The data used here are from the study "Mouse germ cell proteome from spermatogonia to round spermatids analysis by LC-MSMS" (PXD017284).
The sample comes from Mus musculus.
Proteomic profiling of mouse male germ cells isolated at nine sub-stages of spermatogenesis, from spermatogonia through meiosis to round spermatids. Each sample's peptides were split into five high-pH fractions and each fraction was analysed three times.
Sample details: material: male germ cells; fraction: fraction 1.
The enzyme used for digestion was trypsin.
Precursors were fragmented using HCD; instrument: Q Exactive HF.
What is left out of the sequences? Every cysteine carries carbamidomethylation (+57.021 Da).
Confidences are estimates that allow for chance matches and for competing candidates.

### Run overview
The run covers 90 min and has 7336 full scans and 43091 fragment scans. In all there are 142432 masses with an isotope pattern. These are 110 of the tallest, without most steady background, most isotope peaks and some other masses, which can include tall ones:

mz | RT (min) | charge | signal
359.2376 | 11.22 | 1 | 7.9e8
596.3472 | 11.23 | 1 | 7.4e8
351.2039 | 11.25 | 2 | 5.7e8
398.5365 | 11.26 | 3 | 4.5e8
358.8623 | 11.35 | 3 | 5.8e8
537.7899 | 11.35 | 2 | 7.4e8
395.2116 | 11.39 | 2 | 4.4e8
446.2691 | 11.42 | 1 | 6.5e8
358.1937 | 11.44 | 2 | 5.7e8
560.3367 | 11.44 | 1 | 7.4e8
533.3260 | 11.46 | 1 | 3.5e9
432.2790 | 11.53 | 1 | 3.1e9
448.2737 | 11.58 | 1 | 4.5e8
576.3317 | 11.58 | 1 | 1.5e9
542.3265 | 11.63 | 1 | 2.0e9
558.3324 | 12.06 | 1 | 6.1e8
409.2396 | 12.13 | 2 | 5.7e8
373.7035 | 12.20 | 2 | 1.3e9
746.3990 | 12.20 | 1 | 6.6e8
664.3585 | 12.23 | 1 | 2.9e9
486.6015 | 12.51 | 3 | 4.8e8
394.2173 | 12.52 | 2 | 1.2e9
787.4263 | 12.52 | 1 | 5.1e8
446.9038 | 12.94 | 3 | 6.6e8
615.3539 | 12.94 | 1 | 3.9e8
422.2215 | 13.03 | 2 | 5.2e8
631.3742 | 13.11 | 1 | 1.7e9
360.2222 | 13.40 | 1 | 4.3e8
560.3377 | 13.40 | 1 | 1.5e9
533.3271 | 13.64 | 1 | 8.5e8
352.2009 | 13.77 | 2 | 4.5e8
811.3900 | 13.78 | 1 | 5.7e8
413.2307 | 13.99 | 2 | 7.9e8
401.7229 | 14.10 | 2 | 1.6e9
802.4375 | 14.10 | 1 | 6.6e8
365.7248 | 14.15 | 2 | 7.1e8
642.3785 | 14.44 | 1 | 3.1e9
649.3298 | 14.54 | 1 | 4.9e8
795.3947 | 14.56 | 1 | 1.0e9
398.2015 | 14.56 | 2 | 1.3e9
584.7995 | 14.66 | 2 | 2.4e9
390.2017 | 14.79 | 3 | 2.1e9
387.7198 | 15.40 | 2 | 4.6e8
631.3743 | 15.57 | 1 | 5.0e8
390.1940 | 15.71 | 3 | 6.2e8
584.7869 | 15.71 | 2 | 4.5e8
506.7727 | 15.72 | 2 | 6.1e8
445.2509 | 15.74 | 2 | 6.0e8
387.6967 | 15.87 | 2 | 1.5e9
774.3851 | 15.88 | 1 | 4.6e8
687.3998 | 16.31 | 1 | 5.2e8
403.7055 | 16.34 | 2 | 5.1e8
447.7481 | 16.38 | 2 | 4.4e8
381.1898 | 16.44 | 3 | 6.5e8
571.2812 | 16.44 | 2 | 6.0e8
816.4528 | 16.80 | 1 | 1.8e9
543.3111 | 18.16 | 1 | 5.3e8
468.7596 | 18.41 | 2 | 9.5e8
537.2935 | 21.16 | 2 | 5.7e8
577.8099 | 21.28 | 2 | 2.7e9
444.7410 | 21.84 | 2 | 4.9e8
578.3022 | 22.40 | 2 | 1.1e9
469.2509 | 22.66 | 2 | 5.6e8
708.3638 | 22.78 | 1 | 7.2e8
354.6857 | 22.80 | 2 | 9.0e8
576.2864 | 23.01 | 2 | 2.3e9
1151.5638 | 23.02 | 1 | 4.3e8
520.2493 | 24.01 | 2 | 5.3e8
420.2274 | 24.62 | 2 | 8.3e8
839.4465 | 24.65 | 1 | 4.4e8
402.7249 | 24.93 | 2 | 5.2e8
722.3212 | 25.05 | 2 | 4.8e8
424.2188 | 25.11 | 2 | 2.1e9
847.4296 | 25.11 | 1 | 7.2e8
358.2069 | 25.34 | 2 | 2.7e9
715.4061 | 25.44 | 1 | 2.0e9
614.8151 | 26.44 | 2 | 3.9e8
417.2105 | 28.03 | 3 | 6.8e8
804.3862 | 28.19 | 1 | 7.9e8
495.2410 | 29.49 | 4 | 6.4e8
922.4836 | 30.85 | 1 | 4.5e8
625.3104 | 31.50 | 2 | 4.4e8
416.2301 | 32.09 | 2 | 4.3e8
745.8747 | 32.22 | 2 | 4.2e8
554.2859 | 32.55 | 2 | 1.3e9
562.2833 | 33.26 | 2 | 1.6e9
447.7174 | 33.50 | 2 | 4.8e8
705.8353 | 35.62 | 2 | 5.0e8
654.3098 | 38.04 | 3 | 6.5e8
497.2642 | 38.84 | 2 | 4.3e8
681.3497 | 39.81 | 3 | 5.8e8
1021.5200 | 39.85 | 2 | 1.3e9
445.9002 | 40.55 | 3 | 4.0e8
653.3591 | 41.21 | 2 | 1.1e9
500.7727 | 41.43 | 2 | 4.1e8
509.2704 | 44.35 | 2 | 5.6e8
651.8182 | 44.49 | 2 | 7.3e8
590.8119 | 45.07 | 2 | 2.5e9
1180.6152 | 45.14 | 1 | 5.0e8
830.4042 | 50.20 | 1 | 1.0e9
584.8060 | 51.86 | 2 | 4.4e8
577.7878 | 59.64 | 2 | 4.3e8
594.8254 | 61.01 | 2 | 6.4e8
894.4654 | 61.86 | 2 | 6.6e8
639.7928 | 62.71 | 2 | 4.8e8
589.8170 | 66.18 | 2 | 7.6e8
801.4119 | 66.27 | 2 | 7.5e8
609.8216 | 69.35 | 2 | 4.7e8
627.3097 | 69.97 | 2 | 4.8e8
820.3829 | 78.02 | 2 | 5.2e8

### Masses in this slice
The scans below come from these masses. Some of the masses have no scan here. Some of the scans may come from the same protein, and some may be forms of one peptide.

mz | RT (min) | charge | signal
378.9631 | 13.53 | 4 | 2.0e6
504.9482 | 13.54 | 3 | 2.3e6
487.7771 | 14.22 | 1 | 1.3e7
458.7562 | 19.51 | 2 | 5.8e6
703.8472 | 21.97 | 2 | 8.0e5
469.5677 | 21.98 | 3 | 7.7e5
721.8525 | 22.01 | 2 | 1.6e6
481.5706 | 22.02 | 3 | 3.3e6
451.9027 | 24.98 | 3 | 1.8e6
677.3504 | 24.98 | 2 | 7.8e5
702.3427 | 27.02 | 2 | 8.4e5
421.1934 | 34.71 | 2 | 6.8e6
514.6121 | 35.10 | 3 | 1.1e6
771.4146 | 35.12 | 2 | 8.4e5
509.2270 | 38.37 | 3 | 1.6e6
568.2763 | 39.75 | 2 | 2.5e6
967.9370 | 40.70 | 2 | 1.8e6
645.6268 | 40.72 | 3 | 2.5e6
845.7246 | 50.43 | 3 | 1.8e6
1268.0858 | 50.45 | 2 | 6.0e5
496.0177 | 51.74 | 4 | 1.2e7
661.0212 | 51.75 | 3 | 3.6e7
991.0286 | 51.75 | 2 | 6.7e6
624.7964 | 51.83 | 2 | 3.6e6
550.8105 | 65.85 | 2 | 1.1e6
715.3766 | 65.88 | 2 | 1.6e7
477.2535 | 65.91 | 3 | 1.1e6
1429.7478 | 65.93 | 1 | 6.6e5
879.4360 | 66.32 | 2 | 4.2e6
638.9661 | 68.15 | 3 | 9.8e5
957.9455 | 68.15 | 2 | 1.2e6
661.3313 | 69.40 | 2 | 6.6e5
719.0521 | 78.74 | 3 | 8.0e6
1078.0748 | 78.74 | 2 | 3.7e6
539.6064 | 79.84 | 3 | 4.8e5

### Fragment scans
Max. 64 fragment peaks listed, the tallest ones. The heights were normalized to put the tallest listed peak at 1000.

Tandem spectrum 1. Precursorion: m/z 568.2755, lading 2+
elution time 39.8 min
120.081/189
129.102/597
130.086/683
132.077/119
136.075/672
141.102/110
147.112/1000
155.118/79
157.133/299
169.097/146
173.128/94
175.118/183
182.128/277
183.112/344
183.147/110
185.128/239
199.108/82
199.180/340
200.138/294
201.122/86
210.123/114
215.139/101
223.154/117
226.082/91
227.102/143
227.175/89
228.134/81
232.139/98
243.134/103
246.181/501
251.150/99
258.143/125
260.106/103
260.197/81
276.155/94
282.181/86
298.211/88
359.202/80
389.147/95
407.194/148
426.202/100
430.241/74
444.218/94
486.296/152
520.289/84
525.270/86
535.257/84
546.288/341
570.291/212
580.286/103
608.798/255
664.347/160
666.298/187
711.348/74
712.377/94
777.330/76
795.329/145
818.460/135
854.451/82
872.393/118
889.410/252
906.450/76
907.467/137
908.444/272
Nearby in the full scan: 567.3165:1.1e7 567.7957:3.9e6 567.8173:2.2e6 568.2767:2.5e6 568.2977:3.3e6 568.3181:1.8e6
Annotation: 147.112 y(1); 276.155 y(2); 407.194 y(3); 535.257 y(4); 666.298 y(5); 795.329 y(6); 228.134 b(2); 129.102 y(1)-18; 130.086 y(1)-17; 258.143 y(2)-18; 777.330 y(6)-18; 210.123 b(2)-18; 711.348 b(6)-18; 200.138 a(2); 389.147 internal-EMQ
Proposed peptide: QVLEMQMEK - 99%

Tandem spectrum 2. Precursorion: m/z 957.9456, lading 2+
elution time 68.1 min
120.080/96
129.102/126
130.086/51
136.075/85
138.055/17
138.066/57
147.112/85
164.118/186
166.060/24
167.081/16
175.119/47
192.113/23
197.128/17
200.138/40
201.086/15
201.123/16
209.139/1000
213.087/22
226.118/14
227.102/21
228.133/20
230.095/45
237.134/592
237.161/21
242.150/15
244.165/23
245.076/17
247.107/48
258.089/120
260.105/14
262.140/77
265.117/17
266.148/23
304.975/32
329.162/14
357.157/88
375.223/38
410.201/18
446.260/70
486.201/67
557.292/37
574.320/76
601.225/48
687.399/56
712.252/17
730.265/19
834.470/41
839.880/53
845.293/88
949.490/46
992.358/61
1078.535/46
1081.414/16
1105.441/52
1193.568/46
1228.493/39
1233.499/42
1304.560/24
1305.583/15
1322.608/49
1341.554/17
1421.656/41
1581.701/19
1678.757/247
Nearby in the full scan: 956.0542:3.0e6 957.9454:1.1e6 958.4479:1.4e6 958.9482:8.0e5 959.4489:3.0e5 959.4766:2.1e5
Annotation: 147.112 y(1); 262.140 y(2); 375.223 y(3); 446.260 y(4); 574.320 y(5); 687.399 y(6); 834.470 y(7); 949.490 y(8); 1078.535 y(9); 1193.568 y(10); 1322.608 y(11); 1421.656 y(12); 1581.701 y(13); 1678.757 y(14); 839.880 y(14)^2+; 237.134 b(2); 1081.414 b(9); 1228.493 b(10); 1341.554 b(11); 129.102 y(1)-18; 130.086 y(1)-17; 557.292 y(5)-17; 1305.583 y(11)-17; 209.139 a(2); 197.128 internal-VP; 230.095 internal-PC-28; 242.150 internal-IQ; 245.076 internal-ED; 258.089 internal-PC; 260.105 internal-CV; 357.157 internal-VPC; 486.201 internal-PCVE; 601.225 internal-PCVED; 730.265 internal-PCVEDE; 120.080 Imm-F
Proposed peptide: HVPCVEDEDFIQALDK - 99%

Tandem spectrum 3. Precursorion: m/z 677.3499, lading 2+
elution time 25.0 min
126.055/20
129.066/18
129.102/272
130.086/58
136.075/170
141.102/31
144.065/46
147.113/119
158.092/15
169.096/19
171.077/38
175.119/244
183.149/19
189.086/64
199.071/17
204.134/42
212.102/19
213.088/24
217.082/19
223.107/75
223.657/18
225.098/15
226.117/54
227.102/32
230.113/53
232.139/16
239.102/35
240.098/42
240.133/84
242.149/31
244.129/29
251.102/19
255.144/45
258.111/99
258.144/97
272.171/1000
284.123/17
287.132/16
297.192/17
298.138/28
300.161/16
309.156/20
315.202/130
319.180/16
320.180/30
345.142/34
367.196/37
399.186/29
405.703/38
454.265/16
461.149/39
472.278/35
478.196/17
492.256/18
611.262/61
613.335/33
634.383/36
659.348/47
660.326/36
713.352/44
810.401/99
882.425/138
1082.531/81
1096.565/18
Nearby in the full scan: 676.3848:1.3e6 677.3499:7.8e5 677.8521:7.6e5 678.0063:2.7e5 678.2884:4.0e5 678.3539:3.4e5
Annotation: 175.119 y(1); 272.171 y(2); 882.425 y(8); 1096.565 y(10); 258.144 b(2); 472.278 b(4); 1082.531 b(10); 158.092 y(1)-17; 255.144 y(2)-17; 240.133 b(2)-18; 454.265 b(4)-18; 213.088 internal-PD; 227.102 internal-PE; 298.138 internal-PEA; 399.186 internal-PEAT; 611.262 internal-PEATPD
Proposed peptide: KETLPEATPDPR - 90%

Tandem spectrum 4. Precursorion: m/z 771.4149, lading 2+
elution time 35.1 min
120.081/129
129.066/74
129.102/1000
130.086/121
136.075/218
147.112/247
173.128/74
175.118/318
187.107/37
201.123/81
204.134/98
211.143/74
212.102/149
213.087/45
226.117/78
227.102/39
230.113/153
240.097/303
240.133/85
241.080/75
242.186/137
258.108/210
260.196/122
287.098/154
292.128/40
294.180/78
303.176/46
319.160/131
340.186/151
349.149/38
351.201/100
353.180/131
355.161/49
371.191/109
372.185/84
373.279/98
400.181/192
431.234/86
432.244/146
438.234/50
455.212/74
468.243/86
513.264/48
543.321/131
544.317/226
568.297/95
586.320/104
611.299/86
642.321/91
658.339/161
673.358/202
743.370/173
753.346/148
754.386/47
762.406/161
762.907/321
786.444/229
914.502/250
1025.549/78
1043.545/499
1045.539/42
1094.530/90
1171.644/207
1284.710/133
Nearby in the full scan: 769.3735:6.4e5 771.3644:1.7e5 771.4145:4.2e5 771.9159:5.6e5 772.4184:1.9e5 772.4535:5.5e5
Annotation: 175.118 y(1); 303.176 y(2); 431.234 y(3); 544.317 y(4); 673.358 y(5); 786.444 y(6); 914.502 y(7); 1043.545 y(8); 1171.644 y(9); 586.320 y(9)^2+; 1284.710 y(10); 258.108 b(2); 371.191 b(3); 240.097 b(2)-18; 241.080 b(2)-17; 353.180 b(3)-18; 611.299 b(5)-17; 230.113 a(2); 762.406 prec-18^2+; 762.907 prec-17^2+; 242.186 internal-LK
Proposed peptide: QELKEQLELQQR - 99%

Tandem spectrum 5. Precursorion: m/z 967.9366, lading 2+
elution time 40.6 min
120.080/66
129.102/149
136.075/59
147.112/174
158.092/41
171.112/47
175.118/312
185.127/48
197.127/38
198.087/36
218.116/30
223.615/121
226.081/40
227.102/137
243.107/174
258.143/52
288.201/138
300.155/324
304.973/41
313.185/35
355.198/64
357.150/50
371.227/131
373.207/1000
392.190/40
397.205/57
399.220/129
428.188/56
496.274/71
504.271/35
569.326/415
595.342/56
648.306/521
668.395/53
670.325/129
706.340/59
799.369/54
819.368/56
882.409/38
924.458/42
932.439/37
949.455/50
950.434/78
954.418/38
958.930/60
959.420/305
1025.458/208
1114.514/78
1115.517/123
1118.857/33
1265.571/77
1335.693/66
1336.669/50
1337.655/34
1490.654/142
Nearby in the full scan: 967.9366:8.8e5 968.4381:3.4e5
Annotation: 175.118 y(1); 670.325 y(5); 799.369 y(6); 1025.458 y(8); 648.306 y(10)^2+; 243.107 b(2); 357.150 b(3); 428.188 b(4); 158.092 y(1)-17; 392.190 y(3)-17; 1490.654 y(12)-17; 226.081 b(2)-17; 958.930 prec-18^2+; 959.420 prec-17^2+; 120.080 Imm-F
Proposed peptide: NQNAPDNRPEENFFSR - 99%

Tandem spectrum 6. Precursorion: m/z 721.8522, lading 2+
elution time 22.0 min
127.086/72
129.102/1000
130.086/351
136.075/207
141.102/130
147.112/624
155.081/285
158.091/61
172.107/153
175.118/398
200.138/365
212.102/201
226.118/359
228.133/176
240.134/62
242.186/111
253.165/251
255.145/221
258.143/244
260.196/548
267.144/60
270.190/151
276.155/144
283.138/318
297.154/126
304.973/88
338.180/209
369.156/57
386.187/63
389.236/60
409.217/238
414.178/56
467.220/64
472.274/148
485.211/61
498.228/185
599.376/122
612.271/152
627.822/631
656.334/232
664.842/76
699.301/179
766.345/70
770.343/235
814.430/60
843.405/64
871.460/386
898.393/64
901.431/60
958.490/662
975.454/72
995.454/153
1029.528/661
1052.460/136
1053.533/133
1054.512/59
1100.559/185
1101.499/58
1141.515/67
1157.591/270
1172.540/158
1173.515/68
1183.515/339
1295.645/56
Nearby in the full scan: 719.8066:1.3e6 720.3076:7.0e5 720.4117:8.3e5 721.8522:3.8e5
Annotation: 147.112 y(1); 260.196 y(2); 472.274 y(4); 814.430 y(7); 871.460 y(8); 958.490 y(9); 1029.528 y(10); 1100.559 y(11); 1157.591 y(12); 627.822 y(13)^2+; 656.334 y(14)^2+; 414.178 b(5); 485.211 b(6); 1183.515 b(13); 129.102 y(1)-18; 130.086 y(1)-17; 242.186 y(2)-18; 386.187 a(5); 212.102 internal-GPG; 226.118 internal-PGA; 283.138 internal-GPGA; 297.154 internal-PGAA; 498.228 internal-ERPN(+0.98)
Proposed peptide: MGPGAASGGERPN(+0.98)LK - 98%

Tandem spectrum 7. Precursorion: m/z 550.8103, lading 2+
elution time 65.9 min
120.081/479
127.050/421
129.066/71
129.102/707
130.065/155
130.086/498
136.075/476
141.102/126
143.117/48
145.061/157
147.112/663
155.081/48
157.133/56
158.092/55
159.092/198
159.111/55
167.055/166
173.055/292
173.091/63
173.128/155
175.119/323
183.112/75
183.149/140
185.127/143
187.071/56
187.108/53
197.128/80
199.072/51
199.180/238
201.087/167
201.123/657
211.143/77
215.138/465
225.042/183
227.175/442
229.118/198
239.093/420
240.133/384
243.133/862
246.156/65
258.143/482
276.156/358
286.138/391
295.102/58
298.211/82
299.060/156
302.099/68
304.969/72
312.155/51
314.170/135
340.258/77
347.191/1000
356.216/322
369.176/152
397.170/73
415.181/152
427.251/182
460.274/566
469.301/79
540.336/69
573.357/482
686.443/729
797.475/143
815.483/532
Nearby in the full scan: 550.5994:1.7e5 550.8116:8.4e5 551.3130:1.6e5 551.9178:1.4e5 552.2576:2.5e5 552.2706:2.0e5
Annotation: 147.112 y(1); 276.156 y(2); 347.191 y(3); 460.274 y(4); 573.357 y(5); 686.443 y(6); 815.483 y(7); 173.055 b(2); 286.138 b(3); 415.181 b(4); 129.102 y(1)-18; 130.086 y(1)-17; 797.475 y(7)-18; 397.170 b(4)-18; 145.061 a(2); 258.143 a(3); 298.211 internal-LIA; 314.170 internal-IAE; 340.258 internal-LLI; 356.216 internal-LEL; 427.251 internal-LIAE; 469.301 internal-LELL
Proposed peptide: GDLELLIAEK - 99%

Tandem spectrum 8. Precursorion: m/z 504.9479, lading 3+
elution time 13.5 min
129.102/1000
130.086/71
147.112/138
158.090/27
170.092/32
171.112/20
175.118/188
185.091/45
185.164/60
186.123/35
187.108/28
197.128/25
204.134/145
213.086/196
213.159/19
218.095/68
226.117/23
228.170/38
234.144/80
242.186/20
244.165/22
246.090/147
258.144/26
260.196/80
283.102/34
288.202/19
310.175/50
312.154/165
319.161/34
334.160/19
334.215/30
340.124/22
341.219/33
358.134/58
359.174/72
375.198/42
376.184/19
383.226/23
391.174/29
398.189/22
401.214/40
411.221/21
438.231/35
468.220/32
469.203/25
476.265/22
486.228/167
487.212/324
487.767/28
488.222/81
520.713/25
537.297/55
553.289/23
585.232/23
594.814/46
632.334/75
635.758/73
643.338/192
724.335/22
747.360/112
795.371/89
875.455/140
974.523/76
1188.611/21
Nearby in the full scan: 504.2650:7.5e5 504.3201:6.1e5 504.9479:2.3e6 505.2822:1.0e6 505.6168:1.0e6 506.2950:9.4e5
Annotation: 175.118 y(1); 375.198 y(3); 632.334 y(5); 747.360 y(6); 875.455 y(7); 438.231 y(7)^2+; 974.523 y(8); 487.767 y(8)^2+; 537.297 y(9)^2+; 1188.611 y(10); 594.814 y(10)^2+; 643.338 y(11)^2+; 228.170 b(2); 158.090 y(1)-17; 486.228 y(4)-18; 487.212 y(4)-17; 312.154 internal-PDV; 411.221 internal-PDVV
Proposed peptide: VKPDVVKDKEAER - 99%

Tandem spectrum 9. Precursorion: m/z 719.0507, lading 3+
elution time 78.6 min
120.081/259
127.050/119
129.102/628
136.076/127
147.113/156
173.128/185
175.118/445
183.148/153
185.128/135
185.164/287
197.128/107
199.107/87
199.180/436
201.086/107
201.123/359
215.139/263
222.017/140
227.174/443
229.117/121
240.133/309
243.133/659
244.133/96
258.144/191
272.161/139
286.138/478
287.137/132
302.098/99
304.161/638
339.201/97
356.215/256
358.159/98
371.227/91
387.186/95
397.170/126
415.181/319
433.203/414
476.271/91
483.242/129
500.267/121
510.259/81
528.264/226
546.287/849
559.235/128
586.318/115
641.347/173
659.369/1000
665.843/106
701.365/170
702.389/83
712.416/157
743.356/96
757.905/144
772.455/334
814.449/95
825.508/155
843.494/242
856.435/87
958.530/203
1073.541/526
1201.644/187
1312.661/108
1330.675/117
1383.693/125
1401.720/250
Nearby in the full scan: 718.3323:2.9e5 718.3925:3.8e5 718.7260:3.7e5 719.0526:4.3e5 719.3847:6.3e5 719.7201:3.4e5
Compared with scan 7, the neutral mass is about 1054.52 Da heavier. Shared peaks include scan 7's b(3) and b(4). Moved by the same mass: that scan's y(1) to 1201.644 (y(10) here), y(2) to 1330.675 (y(11) here), y(3) to 1401.720 (y(12) here).
Annotation: 175.118 y(1); 304.161 y(2); 433.203 y(3); 546.287 y(4); 659.369 y(5); 772.455 y(6); 843.494 y(7); 1073.541 y(9); 1201.644 y(10); 1330.675 y(11); 665.843 y(11)^2+; 1401.720 y(12); 701.365 y(12)^2+; 757.905 y(13)^2+; 814.449 y(14)^2+; 286.138 b(3); 415.181 b(4); 528.264 b(5); 641.347 b(6); 1312.661 b(12); 1383.693 b(13); 287.137 y(2)-17; 397.170 b(4)-18; 510.259 b(5)-18; 258.144 a(3); 387.186 a(4); 500.267 a(5); 185.128 internal-IA; 199.180 internal-LL-28; 201.086 internal-AE; 201.123 internal-DL-28; 215.139 internal-LE-28; 227.174 internal-LL; 229.117 internal-DL; 243.133 internal-LE; 302.098 internal-DDA; 356.215 internal-LEL; 358.159 internal-DLE
Proposed peptide: GDLELLIAEKDDAILLEER - 99%

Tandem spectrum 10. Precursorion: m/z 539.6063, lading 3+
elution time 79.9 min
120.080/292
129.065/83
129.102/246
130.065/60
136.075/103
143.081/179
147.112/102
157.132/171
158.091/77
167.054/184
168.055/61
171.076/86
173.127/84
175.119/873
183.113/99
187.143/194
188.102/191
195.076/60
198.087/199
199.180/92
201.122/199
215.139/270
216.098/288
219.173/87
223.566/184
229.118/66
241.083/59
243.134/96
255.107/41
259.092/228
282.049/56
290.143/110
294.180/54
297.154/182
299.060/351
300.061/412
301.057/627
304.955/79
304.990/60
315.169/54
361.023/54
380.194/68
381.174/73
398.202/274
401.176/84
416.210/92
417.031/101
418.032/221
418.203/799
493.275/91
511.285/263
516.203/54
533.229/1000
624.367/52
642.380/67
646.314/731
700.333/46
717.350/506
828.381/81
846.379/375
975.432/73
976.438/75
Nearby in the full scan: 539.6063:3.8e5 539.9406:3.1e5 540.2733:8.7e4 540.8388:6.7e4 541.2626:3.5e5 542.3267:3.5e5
Annotation: 175.119 y(1); 290.143 y(2); 418.203 y(3); 533.229 y(4); 646.314 y(5); 717.350 y(6); 846.379 y(7); 975.432 y(8); 216.098 b(2); 315.169 b(3); 416.210 b(4); 642.380 b(6); 158.091 y(1)-17; 401.176 y(3)-17; 516.203 y(4)-17; 700.333 y(6)-17; 828.381 y(7)-18; 198.087 b(2)-18; 297.154 b(3)-18; 398.202 b(4)-18; 511.285 b(5)-18; 624.367 b(6)-18; 188.102 a(2); 173.127 internal-TV-28; 183.113 internal-TV-18; 187.143 internal-TL-28; 201.122 internal-TV; 215.139 internal-TL; 229.118 internal-LD; 241.083 internal-EE-18; 243.134 internal-LE; 259.092 internal-EE; 976.438 y(8) isotope
Proposed peptide: NTVTLLEEALDQDR - 99%

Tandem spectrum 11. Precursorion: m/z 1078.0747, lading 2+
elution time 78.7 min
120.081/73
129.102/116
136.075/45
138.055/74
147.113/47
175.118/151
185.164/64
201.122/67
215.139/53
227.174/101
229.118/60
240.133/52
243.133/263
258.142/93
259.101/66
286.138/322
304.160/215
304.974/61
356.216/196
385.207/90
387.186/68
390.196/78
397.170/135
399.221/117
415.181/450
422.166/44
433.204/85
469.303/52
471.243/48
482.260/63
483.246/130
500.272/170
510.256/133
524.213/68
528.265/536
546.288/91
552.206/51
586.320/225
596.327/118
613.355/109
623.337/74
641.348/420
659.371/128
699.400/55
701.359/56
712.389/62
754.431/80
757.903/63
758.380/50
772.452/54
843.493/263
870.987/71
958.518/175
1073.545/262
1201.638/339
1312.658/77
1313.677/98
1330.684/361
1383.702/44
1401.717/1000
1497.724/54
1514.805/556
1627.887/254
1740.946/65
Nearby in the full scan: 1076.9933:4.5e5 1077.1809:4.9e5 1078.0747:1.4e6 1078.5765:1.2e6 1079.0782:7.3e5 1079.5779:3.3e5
The same neutral mass as scan 9, in a different charge state and at about the same time. The peaks in common include scan 9's y(6), y(7), y(9), y(10), y(11), y(12), y(12)^2+ and y(13)^2+.
Annotation: 175.118 y(1); 304.160 y(2); 433.204 y(3); 546.288 y(4); 659.371 y(5); 772.452 y(6); 843.493 y(7); 958.518 y(8); 1073.545 y(9); 1201.638 y(10); 1330.684 y(11); 1401.717 y(12); 701.359 y(12)^2+; 1514.805 y(13); 757.903 y(13)^2+; 1627.887 y(14); 870.987 y(15)^2+; 286.138 b(3); 415.181 b(4); 528.265 b(5); 641.348 b(6); 754.431 b(7); 1312.658 b(12); 1383.702 b(13); 397.170 b(4)-18; 510.256 b(5)-18; 623.337 b(6)-18; 258.142 a(3); 387.186 a(4); 500.272 a(5); 613.355 a(6); 201.122 internal-DL-28; 215.139 internal-LE-28; 227.174 internal-LL; 229.118 internal-DL; 243.133 internal-LE; 356.216 internal-LEL; 469.303 internal-LELL; 471.243 internal-DLEL
Proposed peptide: GDLELLIAEKDDAILLEER - 99%

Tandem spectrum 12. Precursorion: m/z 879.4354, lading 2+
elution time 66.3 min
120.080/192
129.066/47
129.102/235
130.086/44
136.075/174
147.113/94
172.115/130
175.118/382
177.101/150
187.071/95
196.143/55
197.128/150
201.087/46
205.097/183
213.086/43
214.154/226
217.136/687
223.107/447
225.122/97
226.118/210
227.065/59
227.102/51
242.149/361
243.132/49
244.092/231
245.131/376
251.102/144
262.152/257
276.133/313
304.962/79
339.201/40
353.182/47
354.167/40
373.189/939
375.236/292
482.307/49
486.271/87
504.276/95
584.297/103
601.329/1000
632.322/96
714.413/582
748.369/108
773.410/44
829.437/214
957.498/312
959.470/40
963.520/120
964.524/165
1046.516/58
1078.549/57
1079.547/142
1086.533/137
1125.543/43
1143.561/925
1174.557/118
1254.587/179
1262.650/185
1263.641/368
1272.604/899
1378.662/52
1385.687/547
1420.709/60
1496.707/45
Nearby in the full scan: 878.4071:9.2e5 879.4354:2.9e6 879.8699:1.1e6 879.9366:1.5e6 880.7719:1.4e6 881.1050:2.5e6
Annotation: 175.118 y(1); 262.152 y(2); 375.236 y(3); 504.276 y(4); 601.329 y(5); 714.413 y(6); 829.437 y(7); 957.498 y(8); 1086.533 y(9); 1143.561 y(10); 1272.604 y(11); 1385.687 y(12); 245.131 b(2); 373.189 b(3); 486.271 b(4); 1254.587 b(11); 584.297 y(5)-17; 1125.543 y(10)-18; 748.369 y(13)-18^2+; 217.136 a(2); 187.071 internal-EG; 214.154 internal-LQ-28; 225.122 internal-IE-18; 227.102 internal-PE; 242.149 internal-LQ; 243.132 internal-IE; 244.092 internal-QD
Proposed peptide: MLQIEGEQDLPEISR - 99%

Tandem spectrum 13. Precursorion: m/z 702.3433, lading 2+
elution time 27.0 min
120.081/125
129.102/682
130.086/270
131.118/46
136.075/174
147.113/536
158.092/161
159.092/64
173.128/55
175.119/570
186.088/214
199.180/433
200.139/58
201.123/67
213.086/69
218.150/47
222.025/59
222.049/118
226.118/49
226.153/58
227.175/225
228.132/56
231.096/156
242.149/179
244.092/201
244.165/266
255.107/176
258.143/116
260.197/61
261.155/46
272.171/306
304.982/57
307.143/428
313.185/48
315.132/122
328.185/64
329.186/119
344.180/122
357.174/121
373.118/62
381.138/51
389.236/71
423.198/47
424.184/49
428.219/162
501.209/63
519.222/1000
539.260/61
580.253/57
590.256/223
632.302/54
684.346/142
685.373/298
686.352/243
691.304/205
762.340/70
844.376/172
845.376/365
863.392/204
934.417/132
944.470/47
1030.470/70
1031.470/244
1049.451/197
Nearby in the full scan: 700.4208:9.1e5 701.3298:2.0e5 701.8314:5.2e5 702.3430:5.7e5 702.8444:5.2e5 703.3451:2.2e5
Annotation: 147.113 y(1); 307.143 y(2); 519.222 y(4); 590.256 y(5); 691.304 y(6); 762.340 y(7); 863.392 y(8); 934.417 y(9); 1049.451 y(10); 227.175 b(2); 129.102 y(1)-18; 130.086 y(1)-17; 501.209 y(4)-18; 845.376 y(8)-18; 423.198 y(8)-18^2+; 580.253 y(11)-18^2+; 199.180 a(2); 213.086 internal-PD; 242.149 internal-LQ; 244.092 internal-QD; 357.174 internal-LQD; 373.118 internal-PDC
Proposed peptide: ILQDATATAPDCK - 99%

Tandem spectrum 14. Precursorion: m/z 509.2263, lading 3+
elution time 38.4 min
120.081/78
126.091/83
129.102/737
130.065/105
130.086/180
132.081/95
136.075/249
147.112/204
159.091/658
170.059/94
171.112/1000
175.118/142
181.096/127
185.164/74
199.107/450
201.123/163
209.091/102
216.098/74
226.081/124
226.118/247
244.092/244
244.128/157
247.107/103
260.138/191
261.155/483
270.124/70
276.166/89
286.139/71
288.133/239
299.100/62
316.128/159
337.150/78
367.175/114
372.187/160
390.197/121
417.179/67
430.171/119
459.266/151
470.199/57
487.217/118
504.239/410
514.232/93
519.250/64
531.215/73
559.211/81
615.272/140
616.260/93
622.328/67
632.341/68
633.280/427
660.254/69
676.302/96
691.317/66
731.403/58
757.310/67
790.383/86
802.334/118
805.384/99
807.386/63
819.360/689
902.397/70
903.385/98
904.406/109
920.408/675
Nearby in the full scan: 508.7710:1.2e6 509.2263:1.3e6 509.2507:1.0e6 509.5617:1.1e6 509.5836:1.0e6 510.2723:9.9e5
Annotation: 175.118 y(1); 805.384 y(6); 136.075 Imm-Y
Proposed peptide: QYEYHMQLEER - 50%

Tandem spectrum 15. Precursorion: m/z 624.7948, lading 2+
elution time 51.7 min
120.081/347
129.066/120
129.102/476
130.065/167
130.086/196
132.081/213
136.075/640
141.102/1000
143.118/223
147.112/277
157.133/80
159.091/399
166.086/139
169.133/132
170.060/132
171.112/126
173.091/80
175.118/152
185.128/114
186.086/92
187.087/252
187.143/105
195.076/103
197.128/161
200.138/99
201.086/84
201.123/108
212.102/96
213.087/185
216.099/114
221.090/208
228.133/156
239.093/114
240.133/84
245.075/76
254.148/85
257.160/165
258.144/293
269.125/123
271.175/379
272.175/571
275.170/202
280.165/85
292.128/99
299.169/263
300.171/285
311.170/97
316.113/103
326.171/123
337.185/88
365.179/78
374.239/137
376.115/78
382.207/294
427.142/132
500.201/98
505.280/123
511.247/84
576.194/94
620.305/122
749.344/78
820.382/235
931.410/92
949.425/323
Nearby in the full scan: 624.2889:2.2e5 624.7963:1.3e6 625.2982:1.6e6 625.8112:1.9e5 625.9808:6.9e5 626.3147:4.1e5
Annotation: 147.112 y(1); 275.170 y(2); 374.239 y(3); 505.280 y(4); 620.305 y(5); 749.344 y(6); 820.382 y(7); 949.425 y(8); 300.171 b(2); 129.102 y(1)-18; 130.086 y(1)-17; 257.160 y(2)-18; 258.144 y(2)-17; 931.410 y(8)-18; 272.175 a(2); 316.113 internal-AED; 376.115 internal-EDM; 159.091 Imm-W
Proposed peptide: LWEAEDMVQK - 99%

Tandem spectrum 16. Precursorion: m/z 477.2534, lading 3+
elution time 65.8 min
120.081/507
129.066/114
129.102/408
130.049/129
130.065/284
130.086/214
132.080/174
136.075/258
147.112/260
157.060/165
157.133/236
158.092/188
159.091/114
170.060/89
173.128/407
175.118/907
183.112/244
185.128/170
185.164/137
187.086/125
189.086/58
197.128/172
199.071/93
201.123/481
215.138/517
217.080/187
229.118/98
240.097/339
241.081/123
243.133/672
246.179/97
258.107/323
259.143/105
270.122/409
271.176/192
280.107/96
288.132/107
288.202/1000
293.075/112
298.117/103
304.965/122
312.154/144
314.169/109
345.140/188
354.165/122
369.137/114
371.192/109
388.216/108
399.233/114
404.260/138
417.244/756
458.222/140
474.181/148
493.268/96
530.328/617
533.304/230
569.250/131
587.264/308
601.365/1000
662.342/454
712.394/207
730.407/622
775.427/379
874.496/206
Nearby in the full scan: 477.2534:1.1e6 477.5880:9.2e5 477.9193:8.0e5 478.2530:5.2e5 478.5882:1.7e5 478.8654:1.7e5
Annotation: 175.118 y(1); 288.202 y(2); 417.244 y(3); 530.328 y(4); 601.365 y(5); 730.407 y(6); 201.123 b(2); 458.222 b(4); 587.264 b(5); 158.092 y(1)-17; 271.176 y(2)-17; 399.233 y(3)-18; 712.394 y(6)-18; 183.112 b(2)-18; 312.154 b(3)-18; 569.250 b(5)-18; 173.128 a(2); 157.133 internal-AL-28; 185.128 internal-AL; 189.086 internal-SE-28; 199.071 internal-SE-18; 215.138 internal-EL-28; 217.080 internal-SE; 240.097 internal-EQ-18; 243.133 internal-EL; 258.107 internal-EQ; 314.169 internal-LEA; 345.140 internal-SEQ; 371.192 internal-QEL; 474.181 internal-SEQE
Proposed peptide: LSEQELEALELR - 99%

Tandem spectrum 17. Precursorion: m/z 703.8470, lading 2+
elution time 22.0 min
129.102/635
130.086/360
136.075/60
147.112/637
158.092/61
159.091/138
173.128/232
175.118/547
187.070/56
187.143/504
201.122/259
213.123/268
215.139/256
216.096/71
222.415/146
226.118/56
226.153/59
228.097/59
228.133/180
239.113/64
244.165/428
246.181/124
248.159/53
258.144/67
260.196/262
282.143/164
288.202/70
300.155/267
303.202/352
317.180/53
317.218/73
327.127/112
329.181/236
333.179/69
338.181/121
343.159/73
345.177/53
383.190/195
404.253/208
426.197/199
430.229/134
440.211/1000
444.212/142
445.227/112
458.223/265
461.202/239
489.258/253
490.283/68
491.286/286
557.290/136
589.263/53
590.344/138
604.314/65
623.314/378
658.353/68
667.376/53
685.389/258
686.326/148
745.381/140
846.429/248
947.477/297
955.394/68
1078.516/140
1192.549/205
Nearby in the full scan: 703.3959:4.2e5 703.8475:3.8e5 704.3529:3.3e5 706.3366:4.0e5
Annotation: 175.118 y(1); 658.353 y(5); 745.381 y(6); 846.429 y(7); 947.477 y(8); 1078.516 y(9); 1192.549 y(10); 215.139 b(2); 329.181 b(3); 158.092 y(1)-17; 187.143 a(2)
Proposed peptide: TLNMTTSPEEKR - 99%

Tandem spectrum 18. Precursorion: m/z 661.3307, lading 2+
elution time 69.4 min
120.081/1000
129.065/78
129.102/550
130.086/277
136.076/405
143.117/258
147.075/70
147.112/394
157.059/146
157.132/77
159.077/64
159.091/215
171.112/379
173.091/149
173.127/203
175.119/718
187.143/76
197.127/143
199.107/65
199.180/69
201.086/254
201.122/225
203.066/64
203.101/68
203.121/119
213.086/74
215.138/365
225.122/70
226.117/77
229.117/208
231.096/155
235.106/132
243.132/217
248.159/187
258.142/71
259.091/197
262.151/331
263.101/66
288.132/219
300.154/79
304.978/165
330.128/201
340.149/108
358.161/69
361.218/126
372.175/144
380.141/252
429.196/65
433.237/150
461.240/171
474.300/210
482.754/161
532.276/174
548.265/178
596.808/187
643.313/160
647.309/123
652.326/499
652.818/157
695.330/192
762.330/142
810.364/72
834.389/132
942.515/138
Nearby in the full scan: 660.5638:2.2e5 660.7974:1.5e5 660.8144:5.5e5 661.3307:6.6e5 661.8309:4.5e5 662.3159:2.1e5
Annotation: 175.119 y(1); 262.151 y(2); 361.218 y(3); 474.300 y(4); 942.515 y(8); 596.808 y(10)^2+; 243.132 b(2); 380.141 b(3); 225.122 b(2)-18; 215.138 a(2); 652.326 prec-18^2+; 652.818 prec-17^2+; 372.175 internal-EEL
Proposed peptide: ELDLPEELVSR with a sodium ion in place of a proton (+21.982 Da) (unlocalised) - 90%

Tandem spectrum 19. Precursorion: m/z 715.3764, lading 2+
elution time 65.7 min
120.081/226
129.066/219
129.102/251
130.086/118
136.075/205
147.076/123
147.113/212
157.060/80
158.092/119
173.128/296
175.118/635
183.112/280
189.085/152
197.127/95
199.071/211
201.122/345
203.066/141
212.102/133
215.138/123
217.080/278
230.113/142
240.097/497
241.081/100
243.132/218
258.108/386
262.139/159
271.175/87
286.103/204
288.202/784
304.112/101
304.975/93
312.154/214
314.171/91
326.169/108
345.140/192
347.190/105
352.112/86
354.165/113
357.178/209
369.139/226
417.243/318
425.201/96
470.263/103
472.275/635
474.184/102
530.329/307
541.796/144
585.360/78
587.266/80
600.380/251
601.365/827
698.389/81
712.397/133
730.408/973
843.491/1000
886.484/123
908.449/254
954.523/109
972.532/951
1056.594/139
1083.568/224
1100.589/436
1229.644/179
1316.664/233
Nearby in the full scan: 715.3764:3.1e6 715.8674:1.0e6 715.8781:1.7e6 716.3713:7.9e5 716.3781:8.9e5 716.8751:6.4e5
Same neutral mass as scan 16, at another charge and at about the same time. Shared peaks include that scan's b(2), b(5), y(1), y(2), y(3), y(4), y(5) and y(6).
Annotation: 175.118 y(1); 288.202 y(2); 417.243 y(3); 530.329 y(4); 601.365 y(5); 730.408 y(6); 843.491 y(7); 972.532 y(8); 1100.589 y(9); 1229.644 y(10); 1316.664 y(11); 201.122 b(2); 587.266 b(5); 158.092 y(1)-17; 271.175 y(2)-17; 712.397 y(6)-18; 954.523 y(8)-18; 1083.568 y(9)-17; 541.796 y(9)-18^2+; 183.112 b(2)-18; 312.154 b(3)-18; 173.128 a(2); 189.085 internal-SE-28; 199.071 internal-SE-18; 215.138 internal-EL-28; 217.080 internal-SE; 230.113 internal-EQ-28; 240.097 internal-EQ-18; 243.132 internal-EL; 258.108 internal-EQ; 314.171 internal-LEA; 345.140 internal-SEQ; 474.184 internal-SEQE
Proposed peptide: LSEQELEALELR - 99%

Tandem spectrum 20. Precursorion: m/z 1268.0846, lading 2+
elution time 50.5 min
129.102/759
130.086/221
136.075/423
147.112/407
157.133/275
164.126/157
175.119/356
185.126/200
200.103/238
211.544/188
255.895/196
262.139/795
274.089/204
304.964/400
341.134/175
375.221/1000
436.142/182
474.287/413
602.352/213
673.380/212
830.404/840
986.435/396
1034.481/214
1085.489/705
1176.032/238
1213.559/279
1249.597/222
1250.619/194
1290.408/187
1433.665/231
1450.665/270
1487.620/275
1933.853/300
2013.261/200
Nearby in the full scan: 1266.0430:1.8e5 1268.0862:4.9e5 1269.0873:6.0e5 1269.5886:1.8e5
Annotation: 147.112 y(1); 262.139 y(2); 375.221 y(3); 474.287 y(4); 602.352 y(5); 673.380 y(6); 1450.665 y(12); 1176.032 y(20)^2+; 185.126 b(2); 986.435 b(9); 1085.489 b(10); 1213.559 b(11); 1933.853 b(17); 129.102 y(1)-18; 130.086 y(1)-17; 1433.665 y(12)-17; 157.133 a(2); 200.103 internal-AQ; 136.075 Imm-Y
Proposed peptide: AIYNSGQDHVQNEENYAQVLDK - 90%

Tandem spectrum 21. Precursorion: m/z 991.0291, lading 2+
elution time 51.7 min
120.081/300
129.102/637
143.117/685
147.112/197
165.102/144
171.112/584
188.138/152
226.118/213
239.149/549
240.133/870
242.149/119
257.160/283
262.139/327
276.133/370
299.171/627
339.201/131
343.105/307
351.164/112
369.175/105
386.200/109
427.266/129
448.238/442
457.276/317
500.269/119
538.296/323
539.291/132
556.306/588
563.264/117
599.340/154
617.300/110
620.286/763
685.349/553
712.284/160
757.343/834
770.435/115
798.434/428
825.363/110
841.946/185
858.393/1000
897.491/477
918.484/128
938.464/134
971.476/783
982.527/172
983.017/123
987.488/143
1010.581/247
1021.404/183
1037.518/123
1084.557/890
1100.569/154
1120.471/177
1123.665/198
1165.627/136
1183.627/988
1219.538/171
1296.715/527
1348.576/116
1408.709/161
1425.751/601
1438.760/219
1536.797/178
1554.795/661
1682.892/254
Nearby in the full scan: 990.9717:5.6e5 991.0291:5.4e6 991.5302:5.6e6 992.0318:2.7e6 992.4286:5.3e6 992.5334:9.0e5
Annotation: 147.112 y(1); 262.139 y(2); 448.238 y(4); 563.264 y(5); 620.286 y(6); 757.343 y(7); 858.393 y(8); 971.476 y(9); 1084.557 y(10); 1183.627 y(11); 1296.715 y(12); 1425.751 y(13); 1554.795 y(14); 1682.892 y(15); 841.946 y(15)^2+; 171.112 b(2); 299.171 b(3); 427.266 b(4); 556.306 b(5); 685.349 b(6); 798.434 b(7); 1010.581 b(9); 1123.665 b(10); 129.102 y(1)-18; 1165.627 y(11)-18; 1536.797 y(14)-18; 538.296 b(5)-18; 143.117 a(2); 770.435 a(7); 242.149 internal-LQ; 257.160 internal-QK; 386.200 internal-QKE; 500.269 internal-KEEI
Proposed peptide: GLQKEEIVLLTHGDSVDK - 99%

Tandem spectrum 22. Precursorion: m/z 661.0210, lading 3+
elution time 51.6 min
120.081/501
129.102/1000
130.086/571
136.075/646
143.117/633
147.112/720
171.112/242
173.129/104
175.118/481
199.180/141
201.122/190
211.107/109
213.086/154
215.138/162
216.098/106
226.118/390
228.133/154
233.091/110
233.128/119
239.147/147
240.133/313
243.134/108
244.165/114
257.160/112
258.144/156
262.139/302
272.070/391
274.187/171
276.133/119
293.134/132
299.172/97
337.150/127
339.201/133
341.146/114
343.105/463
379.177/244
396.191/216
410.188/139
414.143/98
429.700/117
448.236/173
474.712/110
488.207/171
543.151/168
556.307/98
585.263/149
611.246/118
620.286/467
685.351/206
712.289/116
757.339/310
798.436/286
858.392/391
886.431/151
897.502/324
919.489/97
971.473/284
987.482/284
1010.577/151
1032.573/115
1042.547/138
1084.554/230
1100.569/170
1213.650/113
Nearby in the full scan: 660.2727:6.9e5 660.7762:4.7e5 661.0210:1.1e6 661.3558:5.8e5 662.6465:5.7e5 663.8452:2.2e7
Same neutral mass as scan 21, at another charge and at about the same time. The peaks in common include that scan's y(1), y(2), y(4), y(6), y(7), y(8), y(9) and y(10).
Annotation: 147.112 y(1); 262.139 y(2); 448.236 y(4); 620.286 y(6); 757.339 y(7); 379.177 y(7)^2+; 858.392 y(8); 429.700 y(8)^2+; 971.473 y(9); 1084.554 y(10); 171.112 b(2); 299.172 b(3); 556.307 b(5); 685.351 b(6); 798.436 b(7); 897.502 b(8); 1010.577 b(9); 129.102 y(1)-18; 130.086 y(1)-17; 143.117 a(2)
Proposed peptide: GLQKEEIVLLTHGDSVDK - 99%

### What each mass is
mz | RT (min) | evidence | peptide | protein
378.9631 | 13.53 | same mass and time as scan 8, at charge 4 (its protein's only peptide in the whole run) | VKPDVVKDKEAER | Rrp15 (rests on one peptide)
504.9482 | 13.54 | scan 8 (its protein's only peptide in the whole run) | VKPDVVKDKEAER | Rrp15 (rests on one peptide)
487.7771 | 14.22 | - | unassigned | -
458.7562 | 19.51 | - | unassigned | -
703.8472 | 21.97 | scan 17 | TLNMTTSPEEKR | Gmps
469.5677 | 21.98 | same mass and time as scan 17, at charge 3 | TLNMTTSPEEKR | Gmps
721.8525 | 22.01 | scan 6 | MGPGAASGGERPN(+0.98)LK | Rab1b
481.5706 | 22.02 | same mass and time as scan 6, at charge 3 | MGPGAASGGERPN(+0.98)LK | Rab1b
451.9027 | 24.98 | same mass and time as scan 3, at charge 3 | KETLPEATPDPR | Rec8
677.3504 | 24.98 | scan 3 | KETLPEATPDPR | Rec8
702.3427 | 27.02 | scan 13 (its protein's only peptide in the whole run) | ILQDATATAPDCK | Pot1b (rests on one peptide)
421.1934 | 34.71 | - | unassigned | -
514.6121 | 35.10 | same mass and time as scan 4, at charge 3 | QELKEQLELQQR | Mad1l1
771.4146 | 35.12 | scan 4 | QELKEQLELQQR | Mad1l1
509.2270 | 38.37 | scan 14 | QYEYHMQLEER (uncertain) | Mad1l1, if the peptide is right
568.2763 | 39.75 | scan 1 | QVLEMQMEK | Mad1l1
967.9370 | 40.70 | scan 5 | NQNAPDNRPEENFFSR | Upf2
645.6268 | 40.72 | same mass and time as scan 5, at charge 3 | NQNAPDNRPEENFFSR | Upf2
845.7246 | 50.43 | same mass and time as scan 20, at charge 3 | AIYNSGQDHVQNEENYAQVLDK | Asap1
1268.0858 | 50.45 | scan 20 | AIYNSGQDHVQNEENYAQVLDK | Asap1
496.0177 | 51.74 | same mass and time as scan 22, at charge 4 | GLQKEEIVLLTHGDSVDK | Gmps
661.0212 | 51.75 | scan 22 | GLQKEEIVLLTHGDSVDK | Gmps
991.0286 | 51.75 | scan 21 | GLQKEEIVLLTHGDSVDK | Gmps
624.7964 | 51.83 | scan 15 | LWEAEDMVQK | Mad1l1
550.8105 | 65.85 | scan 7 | GDLELLIAEK | Rec8
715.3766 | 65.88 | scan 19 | LSEQELEALELR | Rbm5
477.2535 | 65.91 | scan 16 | LSEQELEALELR | Rbm5
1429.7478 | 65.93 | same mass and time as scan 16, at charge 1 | LSEQELEALELR | Rbm5
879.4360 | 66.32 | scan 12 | MLQIEGEQDLPEISR | Rec8
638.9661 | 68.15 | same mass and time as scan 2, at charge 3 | HVPCVEDEDFIQALDK | Upf2
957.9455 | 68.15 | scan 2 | HVPCVEDEDFIQALDK | Upf2
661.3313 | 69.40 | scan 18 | ELDLPEELVSR, carrying a sodium ion in place of a proton (+21.982 Da) at an undetermined site | Gmps
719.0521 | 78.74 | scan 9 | GDLELLIAEKDDAILLEER | Rec8
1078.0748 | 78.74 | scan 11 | GDLELLIAEKDDAILLEER | Rec8
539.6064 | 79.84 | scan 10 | NTVTLLEEALDQDR | Asap1

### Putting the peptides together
- Scans 1, 4 and 15: 3 peptides of Mitotic spindle assembly checkpoint protein MAD1 (Mad1l1, Q9WTX8). These scans cover residues 188-199, 435-444 and 520-528 of its 717 residues. Scan 14 may belong here too.
- Scans 2 and 5: 2 peptides of Regulator of nonsense transcripts 2 (Upf2, A2AT37). These scans cover residues 147-162 and 1101-1116 of its 1269 residues.
- Scans 3, 7, 9, 11 and 12: 4 peptides of Meiotic recombination protein REC8 homolog (Rec8, Q8C5S7). These scans cover residues 170-181 and 206-239 of its 591 residues.
- Scans 10 and 20: 2 peptides of Arf-GAP with SH3 domain, ANK repeat and PH domain-containing protein 1 (Asap1, Q9QWY8). These scans cover residues 55-68 and 80-101 of its 1147 residues.
- Scans 17, 18, 21 and 22: 3 peptides of GMP synthase [glutamine-hydrolyzing] (Gmps, Q3THK7). These scans cover residues 142-159, 326-337 and 425-435 of its 693 residues.